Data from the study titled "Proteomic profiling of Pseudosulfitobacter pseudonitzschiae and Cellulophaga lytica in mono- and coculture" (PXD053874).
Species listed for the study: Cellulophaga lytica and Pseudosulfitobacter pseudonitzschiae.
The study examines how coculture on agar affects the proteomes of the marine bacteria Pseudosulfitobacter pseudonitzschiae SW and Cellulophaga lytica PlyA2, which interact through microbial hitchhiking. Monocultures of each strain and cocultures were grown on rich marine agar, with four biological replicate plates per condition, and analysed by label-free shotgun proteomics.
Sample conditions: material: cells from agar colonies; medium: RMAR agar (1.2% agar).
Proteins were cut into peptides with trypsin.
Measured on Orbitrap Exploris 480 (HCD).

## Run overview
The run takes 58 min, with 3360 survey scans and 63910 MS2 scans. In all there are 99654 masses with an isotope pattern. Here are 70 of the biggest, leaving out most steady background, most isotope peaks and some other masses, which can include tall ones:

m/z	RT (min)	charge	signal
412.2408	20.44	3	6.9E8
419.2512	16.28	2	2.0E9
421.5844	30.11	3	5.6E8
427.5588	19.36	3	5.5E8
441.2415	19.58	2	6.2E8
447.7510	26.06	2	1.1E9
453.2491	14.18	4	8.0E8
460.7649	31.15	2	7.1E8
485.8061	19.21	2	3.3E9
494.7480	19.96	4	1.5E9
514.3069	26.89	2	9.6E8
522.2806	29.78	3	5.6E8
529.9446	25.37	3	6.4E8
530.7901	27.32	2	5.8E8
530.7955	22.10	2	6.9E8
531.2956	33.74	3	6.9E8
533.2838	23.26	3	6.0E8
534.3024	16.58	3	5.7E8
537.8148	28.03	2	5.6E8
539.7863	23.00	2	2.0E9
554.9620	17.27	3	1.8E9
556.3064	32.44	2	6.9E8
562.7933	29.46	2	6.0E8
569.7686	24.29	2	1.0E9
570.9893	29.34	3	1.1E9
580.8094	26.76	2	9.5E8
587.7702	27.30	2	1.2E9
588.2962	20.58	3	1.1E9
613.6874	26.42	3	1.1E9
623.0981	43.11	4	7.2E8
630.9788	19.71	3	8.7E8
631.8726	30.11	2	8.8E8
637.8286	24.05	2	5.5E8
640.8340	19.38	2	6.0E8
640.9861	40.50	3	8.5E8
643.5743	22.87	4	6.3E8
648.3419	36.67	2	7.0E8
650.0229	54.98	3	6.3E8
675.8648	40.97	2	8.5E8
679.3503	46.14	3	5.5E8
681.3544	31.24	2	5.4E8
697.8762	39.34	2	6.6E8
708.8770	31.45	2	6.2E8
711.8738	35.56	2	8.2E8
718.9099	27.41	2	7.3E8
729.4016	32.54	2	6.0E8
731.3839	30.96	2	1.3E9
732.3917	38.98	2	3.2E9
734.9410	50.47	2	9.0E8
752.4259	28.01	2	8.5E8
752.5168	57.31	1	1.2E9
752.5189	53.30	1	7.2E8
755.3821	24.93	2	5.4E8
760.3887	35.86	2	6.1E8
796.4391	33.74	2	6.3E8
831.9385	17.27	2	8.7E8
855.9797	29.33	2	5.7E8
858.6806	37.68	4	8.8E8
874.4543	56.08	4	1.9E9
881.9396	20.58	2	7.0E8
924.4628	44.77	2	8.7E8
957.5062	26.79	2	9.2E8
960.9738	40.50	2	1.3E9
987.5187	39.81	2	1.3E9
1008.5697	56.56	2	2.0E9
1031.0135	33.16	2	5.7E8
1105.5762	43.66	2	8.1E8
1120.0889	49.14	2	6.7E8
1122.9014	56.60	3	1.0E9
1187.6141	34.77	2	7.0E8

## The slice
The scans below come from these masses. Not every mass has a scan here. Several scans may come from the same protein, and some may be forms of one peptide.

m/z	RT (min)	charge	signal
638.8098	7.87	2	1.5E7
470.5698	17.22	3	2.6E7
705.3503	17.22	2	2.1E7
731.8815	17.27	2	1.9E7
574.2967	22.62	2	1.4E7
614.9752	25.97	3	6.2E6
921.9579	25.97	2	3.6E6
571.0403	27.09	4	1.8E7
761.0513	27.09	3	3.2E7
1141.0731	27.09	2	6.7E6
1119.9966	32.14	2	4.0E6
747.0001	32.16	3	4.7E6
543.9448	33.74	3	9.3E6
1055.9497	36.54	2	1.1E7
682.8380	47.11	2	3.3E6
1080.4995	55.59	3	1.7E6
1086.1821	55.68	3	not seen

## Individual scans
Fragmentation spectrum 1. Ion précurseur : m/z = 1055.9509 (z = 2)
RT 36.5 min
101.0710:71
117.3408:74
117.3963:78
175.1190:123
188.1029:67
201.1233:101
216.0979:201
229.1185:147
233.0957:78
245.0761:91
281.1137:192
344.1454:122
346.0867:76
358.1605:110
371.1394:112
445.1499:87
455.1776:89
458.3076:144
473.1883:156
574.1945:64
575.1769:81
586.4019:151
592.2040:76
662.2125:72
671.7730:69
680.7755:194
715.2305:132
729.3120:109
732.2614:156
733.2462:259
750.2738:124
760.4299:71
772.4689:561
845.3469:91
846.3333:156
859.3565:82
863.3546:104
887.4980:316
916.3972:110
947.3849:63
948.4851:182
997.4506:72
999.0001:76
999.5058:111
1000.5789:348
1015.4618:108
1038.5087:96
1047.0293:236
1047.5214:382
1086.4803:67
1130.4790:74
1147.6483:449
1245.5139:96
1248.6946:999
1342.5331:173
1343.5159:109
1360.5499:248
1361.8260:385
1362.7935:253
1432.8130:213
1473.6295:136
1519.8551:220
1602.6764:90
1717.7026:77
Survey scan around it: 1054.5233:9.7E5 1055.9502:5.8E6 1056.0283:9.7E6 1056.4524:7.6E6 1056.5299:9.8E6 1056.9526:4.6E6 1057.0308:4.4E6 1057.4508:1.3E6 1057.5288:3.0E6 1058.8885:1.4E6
Top candidate: EMQQDQRVDDDIEDLDF
Est. probability: 99%
Other candidates: none
Protein: Peptidoglycan glycosyltransferase (Celly_1413, F0RHX6)
Peak assignments: b(11) (1360.5499); b(11)++ (680.7755); y(2) (281.1137); b(11)-H2O (1342.5331); b(12) (1473.6295); b(3)-H2O (371.1394); b(7) (916.3972); b(11)-NH3 (1343.5159); b(8) (1015.4618); b(10) (1245.5139); b(13) (1602.6764); b(14)++ (859.3565); a(2) (233.0957); b(14) (1717.7026); b(9) (1130.4790); b(8)-H2O (997.4506); immonium Q (101.0710); b(11)-H2O++ (671.7730)

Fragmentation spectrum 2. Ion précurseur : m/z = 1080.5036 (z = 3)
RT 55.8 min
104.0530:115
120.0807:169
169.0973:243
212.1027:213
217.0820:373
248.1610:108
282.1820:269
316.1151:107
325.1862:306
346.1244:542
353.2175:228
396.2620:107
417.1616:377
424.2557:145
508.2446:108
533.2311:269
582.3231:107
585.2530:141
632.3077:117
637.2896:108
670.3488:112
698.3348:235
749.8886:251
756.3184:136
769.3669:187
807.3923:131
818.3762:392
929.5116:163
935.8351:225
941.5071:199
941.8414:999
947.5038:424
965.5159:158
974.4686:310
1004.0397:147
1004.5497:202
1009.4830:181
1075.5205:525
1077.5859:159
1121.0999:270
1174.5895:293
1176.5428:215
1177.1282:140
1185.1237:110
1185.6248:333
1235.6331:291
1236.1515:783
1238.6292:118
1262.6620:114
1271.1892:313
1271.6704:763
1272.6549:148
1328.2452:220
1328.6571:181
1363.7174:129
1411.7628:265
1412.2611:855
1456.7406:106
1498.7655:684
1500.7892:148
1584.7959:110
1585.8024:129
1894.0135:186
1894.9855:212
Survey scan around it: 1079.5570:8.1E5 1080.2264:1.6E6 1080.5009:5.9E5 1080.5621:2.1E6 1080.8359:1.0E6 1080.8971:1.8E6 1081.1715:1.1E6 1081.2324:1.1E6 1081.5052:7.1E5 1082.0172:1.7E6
Top candidate: TGTTQNQSDGWFMGMVPNLVTGVWVGGEDR
Est. probability: 60%
Other candidates: another sequence or form - 40%
Protein: Peptidoglycan glycosyltransferase (Celly_1413, F0RHX6), if the peptide is right
Peak assignments: y(14) (1498.7655); y(10) (1075.5205); b(8) (818.3762); y(9) (974.4686); y(11) (1174.5895); y(5) (533.2311); y(14)++ (749.8886); immonium F (120.0807); b(6)-H2O (585.2530); y(6) (632.3077); immonium M (104.0530)
Apparently also in the isolation window: TDEAPALATQSFLPIVQAFTKTTGIEMETK [z=3] - b(2) (217.0820); y(2) (248.1610); b(3) (346.1244); b(4) (417.1616); y(4) (508.2446); y(5) (637.2896); b(7) (698.3348); y(7) (807.3923); y(11) (1238.6292); y(13) (1456.7406); y(14) (1584.7959); y(17) (1894.0135)

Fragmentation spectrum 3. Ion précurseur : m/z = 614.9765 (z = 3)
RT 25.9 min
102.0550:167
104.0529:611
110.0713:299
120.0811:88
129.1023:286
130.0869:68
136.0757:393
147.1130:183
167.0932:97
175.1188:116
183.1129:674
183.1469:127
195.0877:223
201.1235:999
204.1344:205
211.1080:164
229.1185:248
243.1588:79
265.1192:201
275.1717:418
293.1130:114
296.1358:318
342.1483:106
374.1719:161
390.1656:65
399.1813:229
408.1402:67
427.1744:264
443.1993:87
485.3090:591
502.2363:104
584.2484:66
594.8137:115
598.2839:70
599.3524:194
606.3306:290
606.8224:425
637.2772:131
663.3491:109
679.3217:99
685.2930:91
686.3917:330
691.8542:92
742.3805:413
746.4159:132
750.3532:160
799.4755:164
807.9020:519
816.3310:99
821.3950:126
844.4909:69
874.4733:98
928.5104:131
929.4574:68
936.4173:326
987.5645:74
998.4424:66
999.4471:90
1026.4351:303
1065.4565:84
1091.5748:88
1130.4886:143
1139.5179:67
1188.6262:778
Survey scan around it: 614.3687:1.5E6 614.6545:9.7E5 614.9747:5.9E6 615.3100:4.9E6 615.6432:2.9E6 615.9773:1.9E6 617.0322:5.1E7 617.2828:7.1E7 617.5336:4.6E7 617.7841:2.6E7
Top candidate: EVMTGHPYELSNPIAGK
Est. probability: 99%
Other candidates: none
Protein: Peptidoglycan glycosyltransferase (Celly_1413, F0RHX6)
Peak assignments: a(2) (201.1235); y(11) (1188.6262); immonium M (104.0529); y(5) (485.3090); y(15)++ (807.9020); y(3) (275.1717); y(14)++ (742.3805); immonium Y (136.0757); internal TGH (296.1358); b(9)-H2O (1026.4351); immonium H (110.0713); y(1)-H2O (129.1023); internal MTGH (427.1744); b(2) (229.1185); internal GH (195.0877); y(2) (204.1344); internal YE-CO (265.1192); y(6) (599.3524); y(1) (147.1130); a(1) (102.0550); y(8) (799.4755); b(2)-H2O (211.1080); b(6)-H2O (637.2772); y(9) (928.5104); y(11)++ (594.8137); internal YE (293.1130); y(12)++ (663.3491); b(3)-H2O (342.1483); internal GH-CO (167.0932); y(13)++ (691.8542); y(10) (1091.5748); b(4)-H2O (443.1993); y(5)++ (243.1588); y(1)-NH3 (130.0869); b(10)-H2O (1139.5179); internal PYE (390.1656)

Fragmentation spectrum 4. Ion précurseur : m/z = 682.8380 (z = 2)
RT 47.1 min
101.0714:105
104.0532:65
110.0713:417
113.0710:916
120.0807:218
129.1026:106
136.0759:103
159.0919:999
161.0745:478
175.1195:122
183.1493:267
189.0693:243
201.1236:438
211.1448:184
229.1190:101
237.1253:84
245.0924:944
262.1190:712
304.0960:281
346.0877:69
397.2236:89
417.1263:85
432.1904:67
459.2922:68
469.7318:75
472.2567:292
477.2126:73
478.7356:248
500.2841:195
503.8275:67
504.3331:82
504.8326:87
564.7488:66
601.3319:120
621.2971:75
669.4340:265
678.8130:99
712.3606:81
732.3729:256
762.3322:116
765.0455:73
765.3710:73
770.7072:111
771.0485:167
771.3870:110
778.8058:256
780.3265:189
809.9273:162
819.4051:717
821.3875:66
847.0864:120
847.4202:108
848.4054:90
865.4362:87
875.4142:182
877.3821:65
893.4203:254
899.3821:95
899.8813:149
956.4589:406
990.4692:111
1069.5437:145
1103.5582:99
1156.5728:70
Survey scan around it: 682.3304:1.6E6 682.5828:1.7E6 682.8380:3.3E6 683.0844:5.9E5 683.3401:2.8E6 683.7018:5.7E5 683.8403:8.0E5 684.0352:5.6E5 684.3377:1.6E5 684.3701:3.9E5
Top candidate: YGQGATMALPIWG
Est. probability: 85%
Other candidates: another sequence or form - 15%
Protein: Peptidoglycan glycosyltransferase (Celly_1413, F0RHX6)
Peak assignments: immonium W (159.0919); y(2) (262.1190); y(4) (472.2567); b(9) (893.4203); b(9)-H2O (875.4142); b(8)-H2O (762.3322); b(10) (990.4692); immonium Q (101.0714); immonium Y (136.0759); b(11) (1103.5582); internal PIW (397.2236); b(5) (477.2126); immonium M (104.0532)

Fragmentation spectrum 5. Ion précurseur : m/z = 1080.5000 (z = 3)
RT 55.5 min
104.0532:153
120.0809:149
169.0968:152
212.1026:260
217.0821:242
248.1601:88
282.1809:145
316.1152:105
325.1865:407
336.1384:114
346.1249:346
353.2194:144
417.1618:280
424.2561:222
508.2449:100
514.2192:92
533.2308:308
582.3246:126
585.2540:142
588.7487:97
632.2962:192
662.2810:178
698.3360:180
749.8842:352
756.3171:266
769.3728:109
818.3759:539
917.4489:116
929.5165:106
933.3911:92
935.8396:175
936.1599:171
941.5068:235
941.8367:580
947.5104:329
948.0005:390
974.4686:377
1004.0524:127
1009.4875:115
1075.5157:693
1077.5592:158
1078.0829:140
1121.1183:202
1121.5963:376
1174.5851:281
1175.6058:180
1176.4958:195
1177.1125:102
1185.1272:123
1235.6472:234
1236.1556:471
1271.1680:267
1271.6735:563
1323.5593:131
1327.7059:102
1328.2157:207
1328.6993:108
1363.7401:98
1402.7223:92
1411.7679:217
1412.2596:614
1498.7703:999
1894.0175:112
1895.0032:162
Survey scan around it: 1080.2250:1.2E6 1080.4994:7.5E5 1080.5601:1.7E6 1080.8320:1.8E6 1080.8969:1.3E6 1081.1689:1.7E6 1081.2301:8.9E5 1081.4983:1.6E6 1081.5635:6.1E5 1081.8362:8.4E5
Top candidate: TGTTQNQSDGWFMGMVPNLVTGVWVGGEDR
Est. probability: 90%
Other candidates: none
Protein: Peptidoglycan glycosyltransferase (Celly_1413, F0RHX6)
Peak assignments: y(14) (1498.7703); y(10) (1075.5157); internal PNL (325.1865); y(9) (974.4686); y(14)++ (749.8842); y(5) (533.2308); y(11) (1174.5851); internal VPNL (424.2561); b(11) (1176.4958); y(6) (632.2962); immonium M (104.0532); immonium F (120.0809); b(12) (1323.5593); internal PNLVTG (582.3246); y(8) (917.4489); internal FMG (336.1384); b(9) (933.3911)
Apparently also in the isolation window: TDEAPALATQSFLPIVQAFTKTTGIEMETK [z=3] - b(2) (217.0821); y(2) (248.1601); b(3) (346.1249); b(4) (417.1618); y(4) (508.2449); b(6) (585.2540); b(7) (698.3360); b(8) (769.3728); y(9) (1009.4875)

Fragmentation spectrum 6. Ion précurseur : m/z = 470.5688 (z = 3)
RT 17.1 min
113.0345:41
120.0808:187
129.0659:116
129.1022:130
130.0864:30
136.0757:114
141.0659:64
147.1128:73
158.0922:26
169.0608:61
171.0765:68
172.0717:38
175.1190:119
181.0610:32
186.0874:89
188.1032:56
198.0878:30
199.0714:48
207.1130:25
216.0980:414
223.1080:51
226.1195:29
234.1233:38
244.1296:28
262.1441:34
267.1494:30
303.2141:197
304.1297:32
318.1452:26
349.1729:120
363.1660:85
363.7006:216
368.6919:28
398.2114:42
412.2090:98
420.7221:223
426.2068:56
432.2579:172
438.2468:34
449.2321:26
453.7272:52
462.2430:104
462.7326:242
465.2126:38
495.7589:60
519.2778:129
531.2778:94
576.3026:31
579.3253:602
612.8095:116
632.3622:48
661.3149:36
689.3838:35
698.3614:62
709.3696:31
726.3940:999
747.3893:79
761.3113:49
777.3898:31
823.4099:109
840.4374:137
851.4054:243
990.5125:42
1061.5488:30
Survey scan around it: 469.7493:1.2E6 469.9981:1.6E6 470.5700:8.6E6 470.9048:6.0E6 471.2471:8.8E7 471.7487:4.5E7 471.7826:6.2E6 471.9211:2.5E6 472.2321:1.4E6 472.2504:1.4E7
Top candidate: ANYADKDLGISDK
Est. probability: 99%
Other candidates: none
Protein: Peptidoglycan glycosyltransferase (Celly_1413, F0RHX6)
Peak assignments: y(1)-H2O (129.1022); y(5) (519.2778); y(3) (349.1729); y(11)++ (612.8095); immonium Y (136.0757); y(10)++ (531.2778); b(2) (186.0874); y(7) (747.3893); y(1) (147.1128); b(2)-NH3 (169.0608); y(9)++ (495.7589); b(7)-NH3 (761.3113); y(6) (632.3622); y(9) (990.5125); y(12)-NH3++ (661.3149); y(8)++ (438.2468); y(1)-NH3 (130.0864); y(10) (1061.5488); y(2)-H2O (244.1296); a(2) (158.0922)
Apparently also in the isolation window: TNFFEKR [z=2] - y(1) (175.1190); b(2) (216.0980); y(2) (303.2141); b(3) (363.1660); y(3) (432.2579); y(4) (579.3253); y(5) (726.3940); y(6) (840.4374)

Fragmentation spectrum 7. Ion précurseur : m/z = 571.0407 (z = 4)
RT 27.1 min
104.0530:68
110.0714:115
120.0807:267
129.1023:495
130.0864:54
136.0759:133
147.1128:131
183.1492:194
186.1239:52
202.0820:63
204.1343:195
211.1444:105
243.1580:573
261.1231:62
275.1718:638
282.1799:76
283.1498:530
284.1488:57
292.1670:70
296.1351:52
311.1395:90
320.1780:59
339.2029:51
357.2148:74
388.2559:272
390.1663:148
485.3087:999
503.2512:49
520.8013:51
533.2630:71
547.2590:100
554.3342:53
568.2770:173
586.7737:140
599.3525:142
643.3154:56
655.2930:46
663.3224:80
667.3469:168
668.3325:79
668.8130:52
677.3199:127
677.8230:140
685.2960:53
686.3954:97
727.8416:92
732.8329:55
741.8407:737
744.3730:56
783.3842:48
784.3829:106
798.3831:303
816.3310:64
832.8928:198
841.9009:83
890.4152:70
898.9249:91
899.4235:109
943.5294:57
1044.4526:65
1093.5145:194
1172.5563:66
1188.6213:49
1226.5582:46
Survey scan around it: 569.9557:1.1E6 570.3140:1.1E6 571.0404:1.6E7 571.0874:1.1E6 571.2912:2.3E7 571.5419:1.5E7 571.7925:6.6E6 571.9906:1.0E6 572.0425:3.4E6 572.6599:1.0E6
Against scan 3, this peptide measures about 438.23 Da heavier. The peaks in common include scan 3's y(1), y(2), y(3), y(5), y(5)++, y(6) and y(11). Shifted by that mass: that scan's b(2) to 667.3469 (b(5) here).
Top candidate: FYKEVMTGHPYELSNPIAGK
Est. probability: 99%
Other candidates: none
Protein: Peptidoglycan glycosyltransferase (Celly_1413, F0RHX6)
Peak assignments: y(5) (485.3087); b(12)++ (741.8407); y(3) (275.1718); y(5)++ (243.1580); y(1)-H2O (129.1023); b(6) (798.3831); y(4) (388.2559); immonium F (120.0807); b(14)-H2O++ (832.8928); y(2) (204.1343); internal PI-CO (183.1492); b(9) (1093.5145); b(4) (568.2770); b(5) (667.3469); internal PYE (390.1663); y(6) (599.3525); b(11)++ iso1 (677.8230); immonium Y (136.0759); y(1) (147.1128); b(11)++ (677.3199); immonium H (110.0714); b(15)++ iso1 (899.4235); internal PI (211.1444); b(9)++ (547.2590); b(15)++ (898.9249); b(2) (311.1395); b(14)++ (841.9009); internal PIA (282.1799); internal KEV (357.2148); b(15)-NH3++ (890.4152); internal YK (292.1670); immonium M (104.0530); b(10)-H2O (1172.5563); internal SN (202.0820); internal PY (261.1231); b(12)-H2O++ (732.8329); y(1)-NH3 (130.0864); internal TGH (296.1351); y(2)-H2O (186.1239); internal PIAG (339.2029); y(11) (1188.6213); internal PYEL (503.2512)

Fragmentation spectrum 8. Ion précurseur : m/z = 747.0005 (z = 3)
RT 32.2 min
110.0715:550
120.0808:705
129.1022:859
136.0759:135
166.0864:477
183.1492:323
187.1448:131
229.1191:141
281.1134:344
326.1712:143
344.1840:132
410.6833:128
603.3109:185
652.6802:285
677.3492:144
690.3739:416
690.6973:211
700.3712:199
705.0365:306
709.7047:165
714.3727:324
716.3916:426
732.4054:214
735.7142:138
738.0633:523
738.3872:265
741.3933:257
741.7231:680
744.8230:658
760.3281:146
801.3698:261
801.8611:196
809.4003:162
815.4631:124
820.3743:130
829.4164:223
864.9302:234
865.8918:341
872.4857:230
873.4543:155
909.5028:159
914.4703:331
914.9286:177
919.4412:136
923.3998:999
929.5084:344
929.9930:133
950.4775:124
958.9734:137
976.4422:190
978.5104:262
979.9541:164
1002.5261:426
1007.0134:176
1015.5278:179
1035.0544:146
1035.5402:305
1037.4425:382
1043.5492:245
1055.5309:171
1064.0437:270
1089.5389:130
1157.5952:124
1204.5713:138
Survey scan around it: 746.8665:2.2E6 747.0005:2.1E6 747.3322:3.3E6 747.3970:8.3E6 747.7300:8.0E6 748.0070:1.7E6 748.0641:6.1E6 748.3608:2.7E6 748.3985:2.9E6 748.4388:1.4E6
Against scan 1, the neutral mass is about 128.09 Da heavier. The peaks in common include that scan's y(2). Moved by the same mass, divided by the ion's charge: scan 1's b(11)++ to 744.8230 (b(12)++ here), b(14)++ to 923.3998 (b(15)++ here).
Top candidate: KEMQQDQRVDDDIEDLDF
Est. probability: 90%
Other candidates: none
Protein: Peptidoglycan glycosyltransferase (Celly_1413, F0RHX6)
Peak assignments: b(15)++ (923.3998); immonium F (120.0808); b(12)++ (744.8230); y(1) (166.0864); b(17)++ (1037.4425); y(2) (281.1134); b(14)++ (865.8918); b(13)++ (801.3698); b(16)++ (979.9541); b(6) (760.3281)

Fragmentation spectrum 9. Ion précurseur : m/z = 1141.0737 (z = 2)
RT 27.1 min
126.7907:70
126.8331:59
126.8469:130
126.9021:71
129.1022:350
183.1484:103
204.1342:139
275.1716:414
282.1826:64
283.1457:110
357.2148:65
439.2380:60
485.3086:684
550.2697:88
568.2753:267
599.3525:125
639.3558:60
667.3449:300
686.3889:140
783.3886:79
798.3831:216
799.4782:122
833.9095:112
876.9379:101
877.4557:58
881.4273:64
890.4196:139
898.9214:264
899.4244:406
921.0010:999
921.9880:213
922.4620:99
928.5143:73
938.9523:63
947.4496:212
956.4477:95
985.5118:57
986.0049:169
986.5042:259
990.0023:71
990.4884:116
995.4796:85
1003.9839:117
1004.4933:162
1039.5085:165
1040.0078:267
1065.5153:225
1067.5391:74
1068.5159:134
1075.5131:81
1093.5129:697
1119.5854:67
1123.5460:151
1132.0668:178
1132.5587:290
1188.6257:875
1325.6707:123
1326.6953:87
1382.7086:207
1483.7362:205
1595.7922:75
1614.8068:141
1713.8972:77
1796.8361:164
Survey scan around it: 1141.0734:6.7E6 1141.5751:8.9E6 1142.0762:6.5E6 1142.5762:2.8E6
The same neutral mass as scan 7, in a different charge state and at about the same time. The peaks in common include that scan's b(6), b(9), b(15)++, y(2), y(3), y(5), y(6) and y(11).
Top candidate: FYKEVMTGHPYELSNPIAGK
Est. probability: 99%
Other candidates: none
Protein: Peptidoglycan glycosyltransferase (Celly_1413, F0RHX6)
Peak assignments: y(11) (1188.6257); b(9) (1093.5129); y(5) (485.3086); y(3) (275.1716); b(7) (899.4244); y(1)-H2O (129.1022); b(5) (667.3449); precursor-NH3++ (1132.5587); b(18)++ iso1 (1040.0078); b(4) (568.2753); b(15)++ (898.9214); y(18)++ iso1 (986.5042); a(9) (1065.5153); b(6) (798.3831); b(16)++ (947.4496); y(13) (1382.7086); y(14) (1483.7362); precursor-H2O++ (1132.0668); y(18)++ (986.0049); b(18)++ (1039.5085); b(15) (1796.8361); b(17)++ iso1 (1004.4933); y(15) (1614.8068); y(7) (686.3889); b(15)-NH3++ (890.4196); y(2) (204.1342); y(6) (599.3525); y(12) (1325.6707); y(8) (799.4782); b(17)++ (1003.9839); a(2) (283.1457); b(8) (956.4477); b(4)-H2O (550.2697); b(17)-NH3++ (995.4796); b(9)-H2O (1075.5131); y(19)++ (1067.5391); y(9) (928.5143); internal KEV (357.2148); internal PIA (282.1826); b(7)-H2O (881.4273); b(3) (439.2380)

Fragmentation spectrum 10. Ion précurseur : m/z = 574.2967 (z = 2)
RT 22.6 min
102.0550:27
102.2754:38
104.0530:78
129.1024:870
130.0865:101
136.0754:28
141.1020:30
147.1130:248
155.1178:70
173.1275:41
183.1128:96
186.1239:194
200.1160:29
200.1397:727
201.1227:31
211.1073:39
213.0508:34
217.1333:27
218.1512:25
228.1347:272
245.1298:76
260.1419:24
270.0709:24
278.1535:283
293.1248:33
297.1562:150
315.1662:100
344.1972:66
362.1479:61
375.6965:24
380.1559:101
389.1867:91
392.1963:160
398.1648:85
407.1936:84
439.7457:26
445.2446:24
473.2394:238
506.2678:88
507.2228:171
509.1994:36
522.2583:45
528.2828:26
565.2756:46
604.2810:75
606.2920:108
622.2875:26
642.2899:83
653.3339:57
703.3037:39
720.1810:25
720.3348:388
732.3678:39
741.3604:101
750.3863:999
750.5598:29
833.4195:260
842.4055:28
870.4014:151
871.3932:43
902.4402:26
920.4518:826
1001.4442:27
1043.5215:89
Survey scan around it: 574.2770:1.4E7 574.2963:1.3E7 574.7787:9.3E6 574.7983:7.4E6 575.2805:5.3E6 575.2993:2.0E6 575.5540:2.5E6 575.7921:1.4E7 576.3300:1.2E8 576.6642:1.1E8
Top candidate: NLSINVDC[+71.0371]AK
Est. probability: 90%
Other candidates: none
Protein: Peptidoglycan glycosyltransferase (Celly_1413, F0RHX6)
Peak assignments: y(1)-H2O (129.1024); y(8) (920.4518); a(2) (200.1397); y(6) (720.3348); b(2) (228.1347); y(7) (833.4195); y(1) (147.1130); y(4) (507.2228); y(3) (392.1963); b(3)-H2O (297.1562); y(5) (606.2920); y(1)-NH3 (130.0865); b(3) (315.1662); y(6)-NH3 (703.3037); b(2)-NH3 (211.1073); y(2)-NH3 (201.1227); y(8)-H2O (902.4402); y(2) (218.1512)

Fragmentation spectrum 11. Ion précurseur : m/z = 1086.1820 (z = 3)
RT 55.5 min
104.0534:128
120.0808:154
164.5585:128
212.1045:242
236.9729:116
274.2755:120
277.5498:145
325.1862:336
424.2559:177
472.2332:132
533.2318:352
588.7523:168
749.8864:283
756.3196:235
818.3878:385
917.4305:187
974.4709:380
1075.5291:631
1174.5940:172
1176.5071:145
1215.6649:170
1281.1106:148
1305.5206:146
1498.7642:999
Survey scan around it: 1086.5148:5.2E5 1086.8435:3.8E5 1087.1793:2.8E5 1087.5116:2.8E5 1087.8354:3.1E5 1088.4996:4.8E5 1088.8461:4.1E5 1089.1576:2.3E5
Top candidate: TGTTQNQSDGWFMGM(+15.99)VPNLVTGVWVGGEDR via the M+1 peak
Est. probability: 50%
Other candidates: TGTTQNQSDGWFM(+15.99)GMVPNLVTGVWVGGEDR via the M+1 peak - 40%; another sequence or form - 10%
Protein: Peptidoglycan glycosyltransferase (Celly_1413, F0RHX6)
Peak assignments, assuming the first: y(14) (1498.7642); y(10) (1075.5291); y(7) (818.3878); y(9) (974.4709); y(5) (533.2318); internal PNL (325.1862); y(14)++ (749.8864); internal PN (212.1045); y(8) (917.4305); internal VPNL (424.2559); y(11) (1174.5940); immonium F (120.0808); b(11) (1176.5071); immonium M (104.0534)

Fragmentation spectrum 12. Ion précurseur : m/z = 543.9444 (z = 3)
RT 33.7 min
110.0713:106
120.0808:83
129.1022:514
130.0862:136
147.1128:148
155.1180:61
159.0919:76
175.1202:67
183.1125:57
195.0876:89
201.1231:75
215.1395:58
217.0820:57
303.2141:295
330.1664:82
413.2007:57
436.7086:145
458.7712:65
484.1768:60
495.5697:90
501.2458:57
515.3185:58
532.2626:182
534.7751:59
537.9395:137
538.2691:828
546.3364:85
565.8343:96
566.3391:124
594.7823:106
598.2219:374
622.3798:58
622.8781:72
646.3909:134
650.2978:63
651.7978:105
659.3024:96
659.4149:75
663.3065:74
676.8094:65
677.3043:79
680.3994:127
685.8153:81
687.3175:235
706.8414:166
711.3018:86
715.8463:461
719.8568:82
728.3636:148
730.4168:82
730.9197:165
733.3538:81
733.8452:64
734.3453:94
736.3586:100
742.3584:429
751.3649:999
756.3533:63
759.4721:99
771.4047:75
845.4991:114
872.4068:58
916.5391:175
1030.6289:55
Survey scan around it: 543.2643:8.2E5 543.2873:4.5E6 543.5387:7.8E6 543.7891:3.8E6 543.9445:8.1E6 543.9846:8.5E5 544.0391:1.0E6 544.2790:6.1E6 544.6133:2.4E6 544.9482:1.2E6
Top candidate: none found
A peptide near this m/z would explain some peaks: GHSSDNITDLTIAWLKDKR [z=4] - y(1) (175.1202); b(2) (195.0876); y(2) (303.2141); b(5) (484.1768); y(4) (546.3364); b(6) (598.2219); b(7) (711.3018); y(6) (845.4991); y(7) (916.5391)

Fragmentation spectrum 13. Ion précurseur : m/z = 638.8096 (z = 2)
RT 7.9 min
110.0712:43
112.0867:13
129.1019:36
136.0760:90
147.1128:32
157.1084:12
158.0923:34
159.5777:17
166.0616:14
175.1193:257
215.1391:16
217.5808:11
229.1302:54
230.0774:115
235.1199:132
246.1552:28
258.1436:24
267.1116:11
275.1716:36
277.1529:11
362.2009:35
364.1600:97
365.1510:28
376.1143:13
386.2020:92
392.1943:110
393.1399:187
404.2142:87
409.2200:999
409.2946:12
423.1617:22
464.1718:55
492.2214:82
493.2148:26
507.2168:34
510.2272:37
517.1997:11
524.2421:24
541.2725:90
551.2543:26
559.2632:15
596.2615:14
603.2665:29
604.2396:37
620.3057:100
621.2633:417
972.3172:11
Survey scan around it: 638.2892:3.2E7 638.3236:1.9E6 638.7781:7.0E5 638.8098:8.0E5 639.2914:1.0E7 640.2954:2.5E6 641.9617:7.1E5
Top candidate: unknown

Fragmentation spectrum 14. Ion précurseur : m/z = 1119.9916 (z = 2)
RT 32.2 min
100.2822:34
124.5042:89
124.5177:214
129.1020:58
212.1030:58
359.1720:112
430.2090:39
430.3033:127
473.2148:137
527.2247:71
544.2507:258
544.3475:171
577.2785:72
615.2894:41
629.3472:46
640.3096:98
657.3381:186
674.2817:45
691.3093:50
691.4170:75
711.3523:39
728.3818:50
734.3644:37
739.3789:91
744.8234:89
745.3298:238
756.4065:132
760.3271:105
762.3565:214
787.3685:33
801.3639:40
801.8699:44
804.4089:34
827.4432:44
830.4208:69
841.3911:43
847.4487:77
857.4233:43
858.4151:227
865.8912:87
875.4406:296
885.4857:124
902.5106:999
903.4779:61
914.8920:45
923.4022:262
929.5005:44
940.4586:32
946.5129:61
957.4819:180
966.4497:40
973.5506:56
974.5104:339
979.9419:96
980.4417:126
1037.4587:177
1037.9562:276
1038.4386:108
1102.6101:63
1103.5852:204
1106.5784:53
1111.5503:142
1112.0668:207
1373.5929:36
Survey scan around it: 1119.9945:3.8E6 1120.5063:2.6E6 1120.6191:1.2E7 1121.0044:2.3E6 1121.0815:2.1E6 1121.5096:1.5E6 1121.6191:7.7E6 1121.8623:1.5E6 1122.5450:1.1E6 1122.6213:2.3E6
The same neutral mass as scan 8, at another charge and at about the same time. Shared peaks include that scan's b(6), b(12)++, b(13)++, b(14)++, b(15)++, b(16)++ and b(17)++.
Top candidate: KEMQQDQRVDDDIEDLDF
Est. probability: 90%
Other candidates: none
Protein: Peptidoglycan glycosyltransferase (Celly_1413, F0RHX6)
Peak assignments: b(17)++ iso1 (1037.9562); b(15)++ (923.4022); b(17)++ (1037.4587); b(16)++ iso1 (980.4417); b(6) (760.3271); b(16)++ (979.9419); b(12)++ (744.8234); b(14)++ (865.8912); b(15)-NH3++ (914.8920); b(13)++ iso1 (801.8699); b(13)++ (801.3639); b(11) (1373.5929)

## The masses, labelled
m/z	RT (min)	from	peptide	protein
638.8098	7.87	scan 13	unknown	-
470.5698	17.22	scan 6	ANYADKDLGISDK	Peptidoglycan glycosyltransferase (F0RHX6)
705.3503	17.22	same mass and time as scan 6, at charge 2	ANYADKDLGISDK	Peptidoglycan glycosyltransferase (F0RHX6)
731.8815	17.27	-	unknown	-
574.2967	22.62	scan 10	NLSINVDC[+71.0371]AK	Peptidoglycan glycosyltransferase (F0RHX6)
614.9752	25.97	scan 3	EVMTGHPYELSNPIAGK	Peptidoglycan glycosyltransferase (F0RHX6)
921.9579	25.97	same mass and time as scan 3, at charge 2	EVMTGHPYELSNPIAGK	Peptidoglycan glycosyltransferase (F0RHX6)
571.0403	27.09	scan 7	FYKEVMTGHPYELSNPIAGK	Peptidoglycan glycosyltransferase (F0RHX6)
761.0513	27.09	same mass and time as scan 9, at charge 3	FYKEVMTGHPYELSNPIAGK	Peptidoglycan glycosyltransferase (F0RHX6)
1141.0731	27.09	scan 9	FYKEVMTGHPYELSNPIAGK	Peptidoglycan glycosyltransferase (F0RHX6)
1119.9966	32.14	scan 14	KEMQQDQRVDDDIEDLDF	Peptidoglycan glycosyltransferase (F0RHX6)
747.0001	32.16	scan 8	KEMQQDQRVDDDIEDLDF	Peptidoglycan glycosyltransferase (F0RHX6)
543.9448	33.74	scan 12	unknown	-
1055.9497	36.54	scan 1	EMQQDQRVDDDIEDLDF	Peptidoglycan glycosyltransferase (F0RHX6)
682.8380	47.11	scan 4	YGQGATMALPIWG	Peptidoglycan glycosyltransferase (F0RHX6)
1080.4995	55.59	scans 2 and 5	TGTTQNQSDGWFMGMVPNLVTGVWVGGEDR	Peptidoglycan glycosyltransferase (F0RHX6)
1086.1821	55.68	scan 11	TGTTQNQSDGWFMGM(+15.99)VPNLVTGVWVGGEDR via the M+1 peak (site uncertain)	Peptidoglycan glycosyltransferase (F0RHX6)

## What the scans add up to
- Scans 1, 3, 4, 5, 6, 7, 8, 9, 10, 11 and 14: 8 peptides of Peptidoglycan glycosyltransferase (Celly_1413, F0RHX6). These scans cover residues 657-706, 715-727, 732-744, 751-760 and 763-780 of its 780 residues. Scan 2 may belong here too.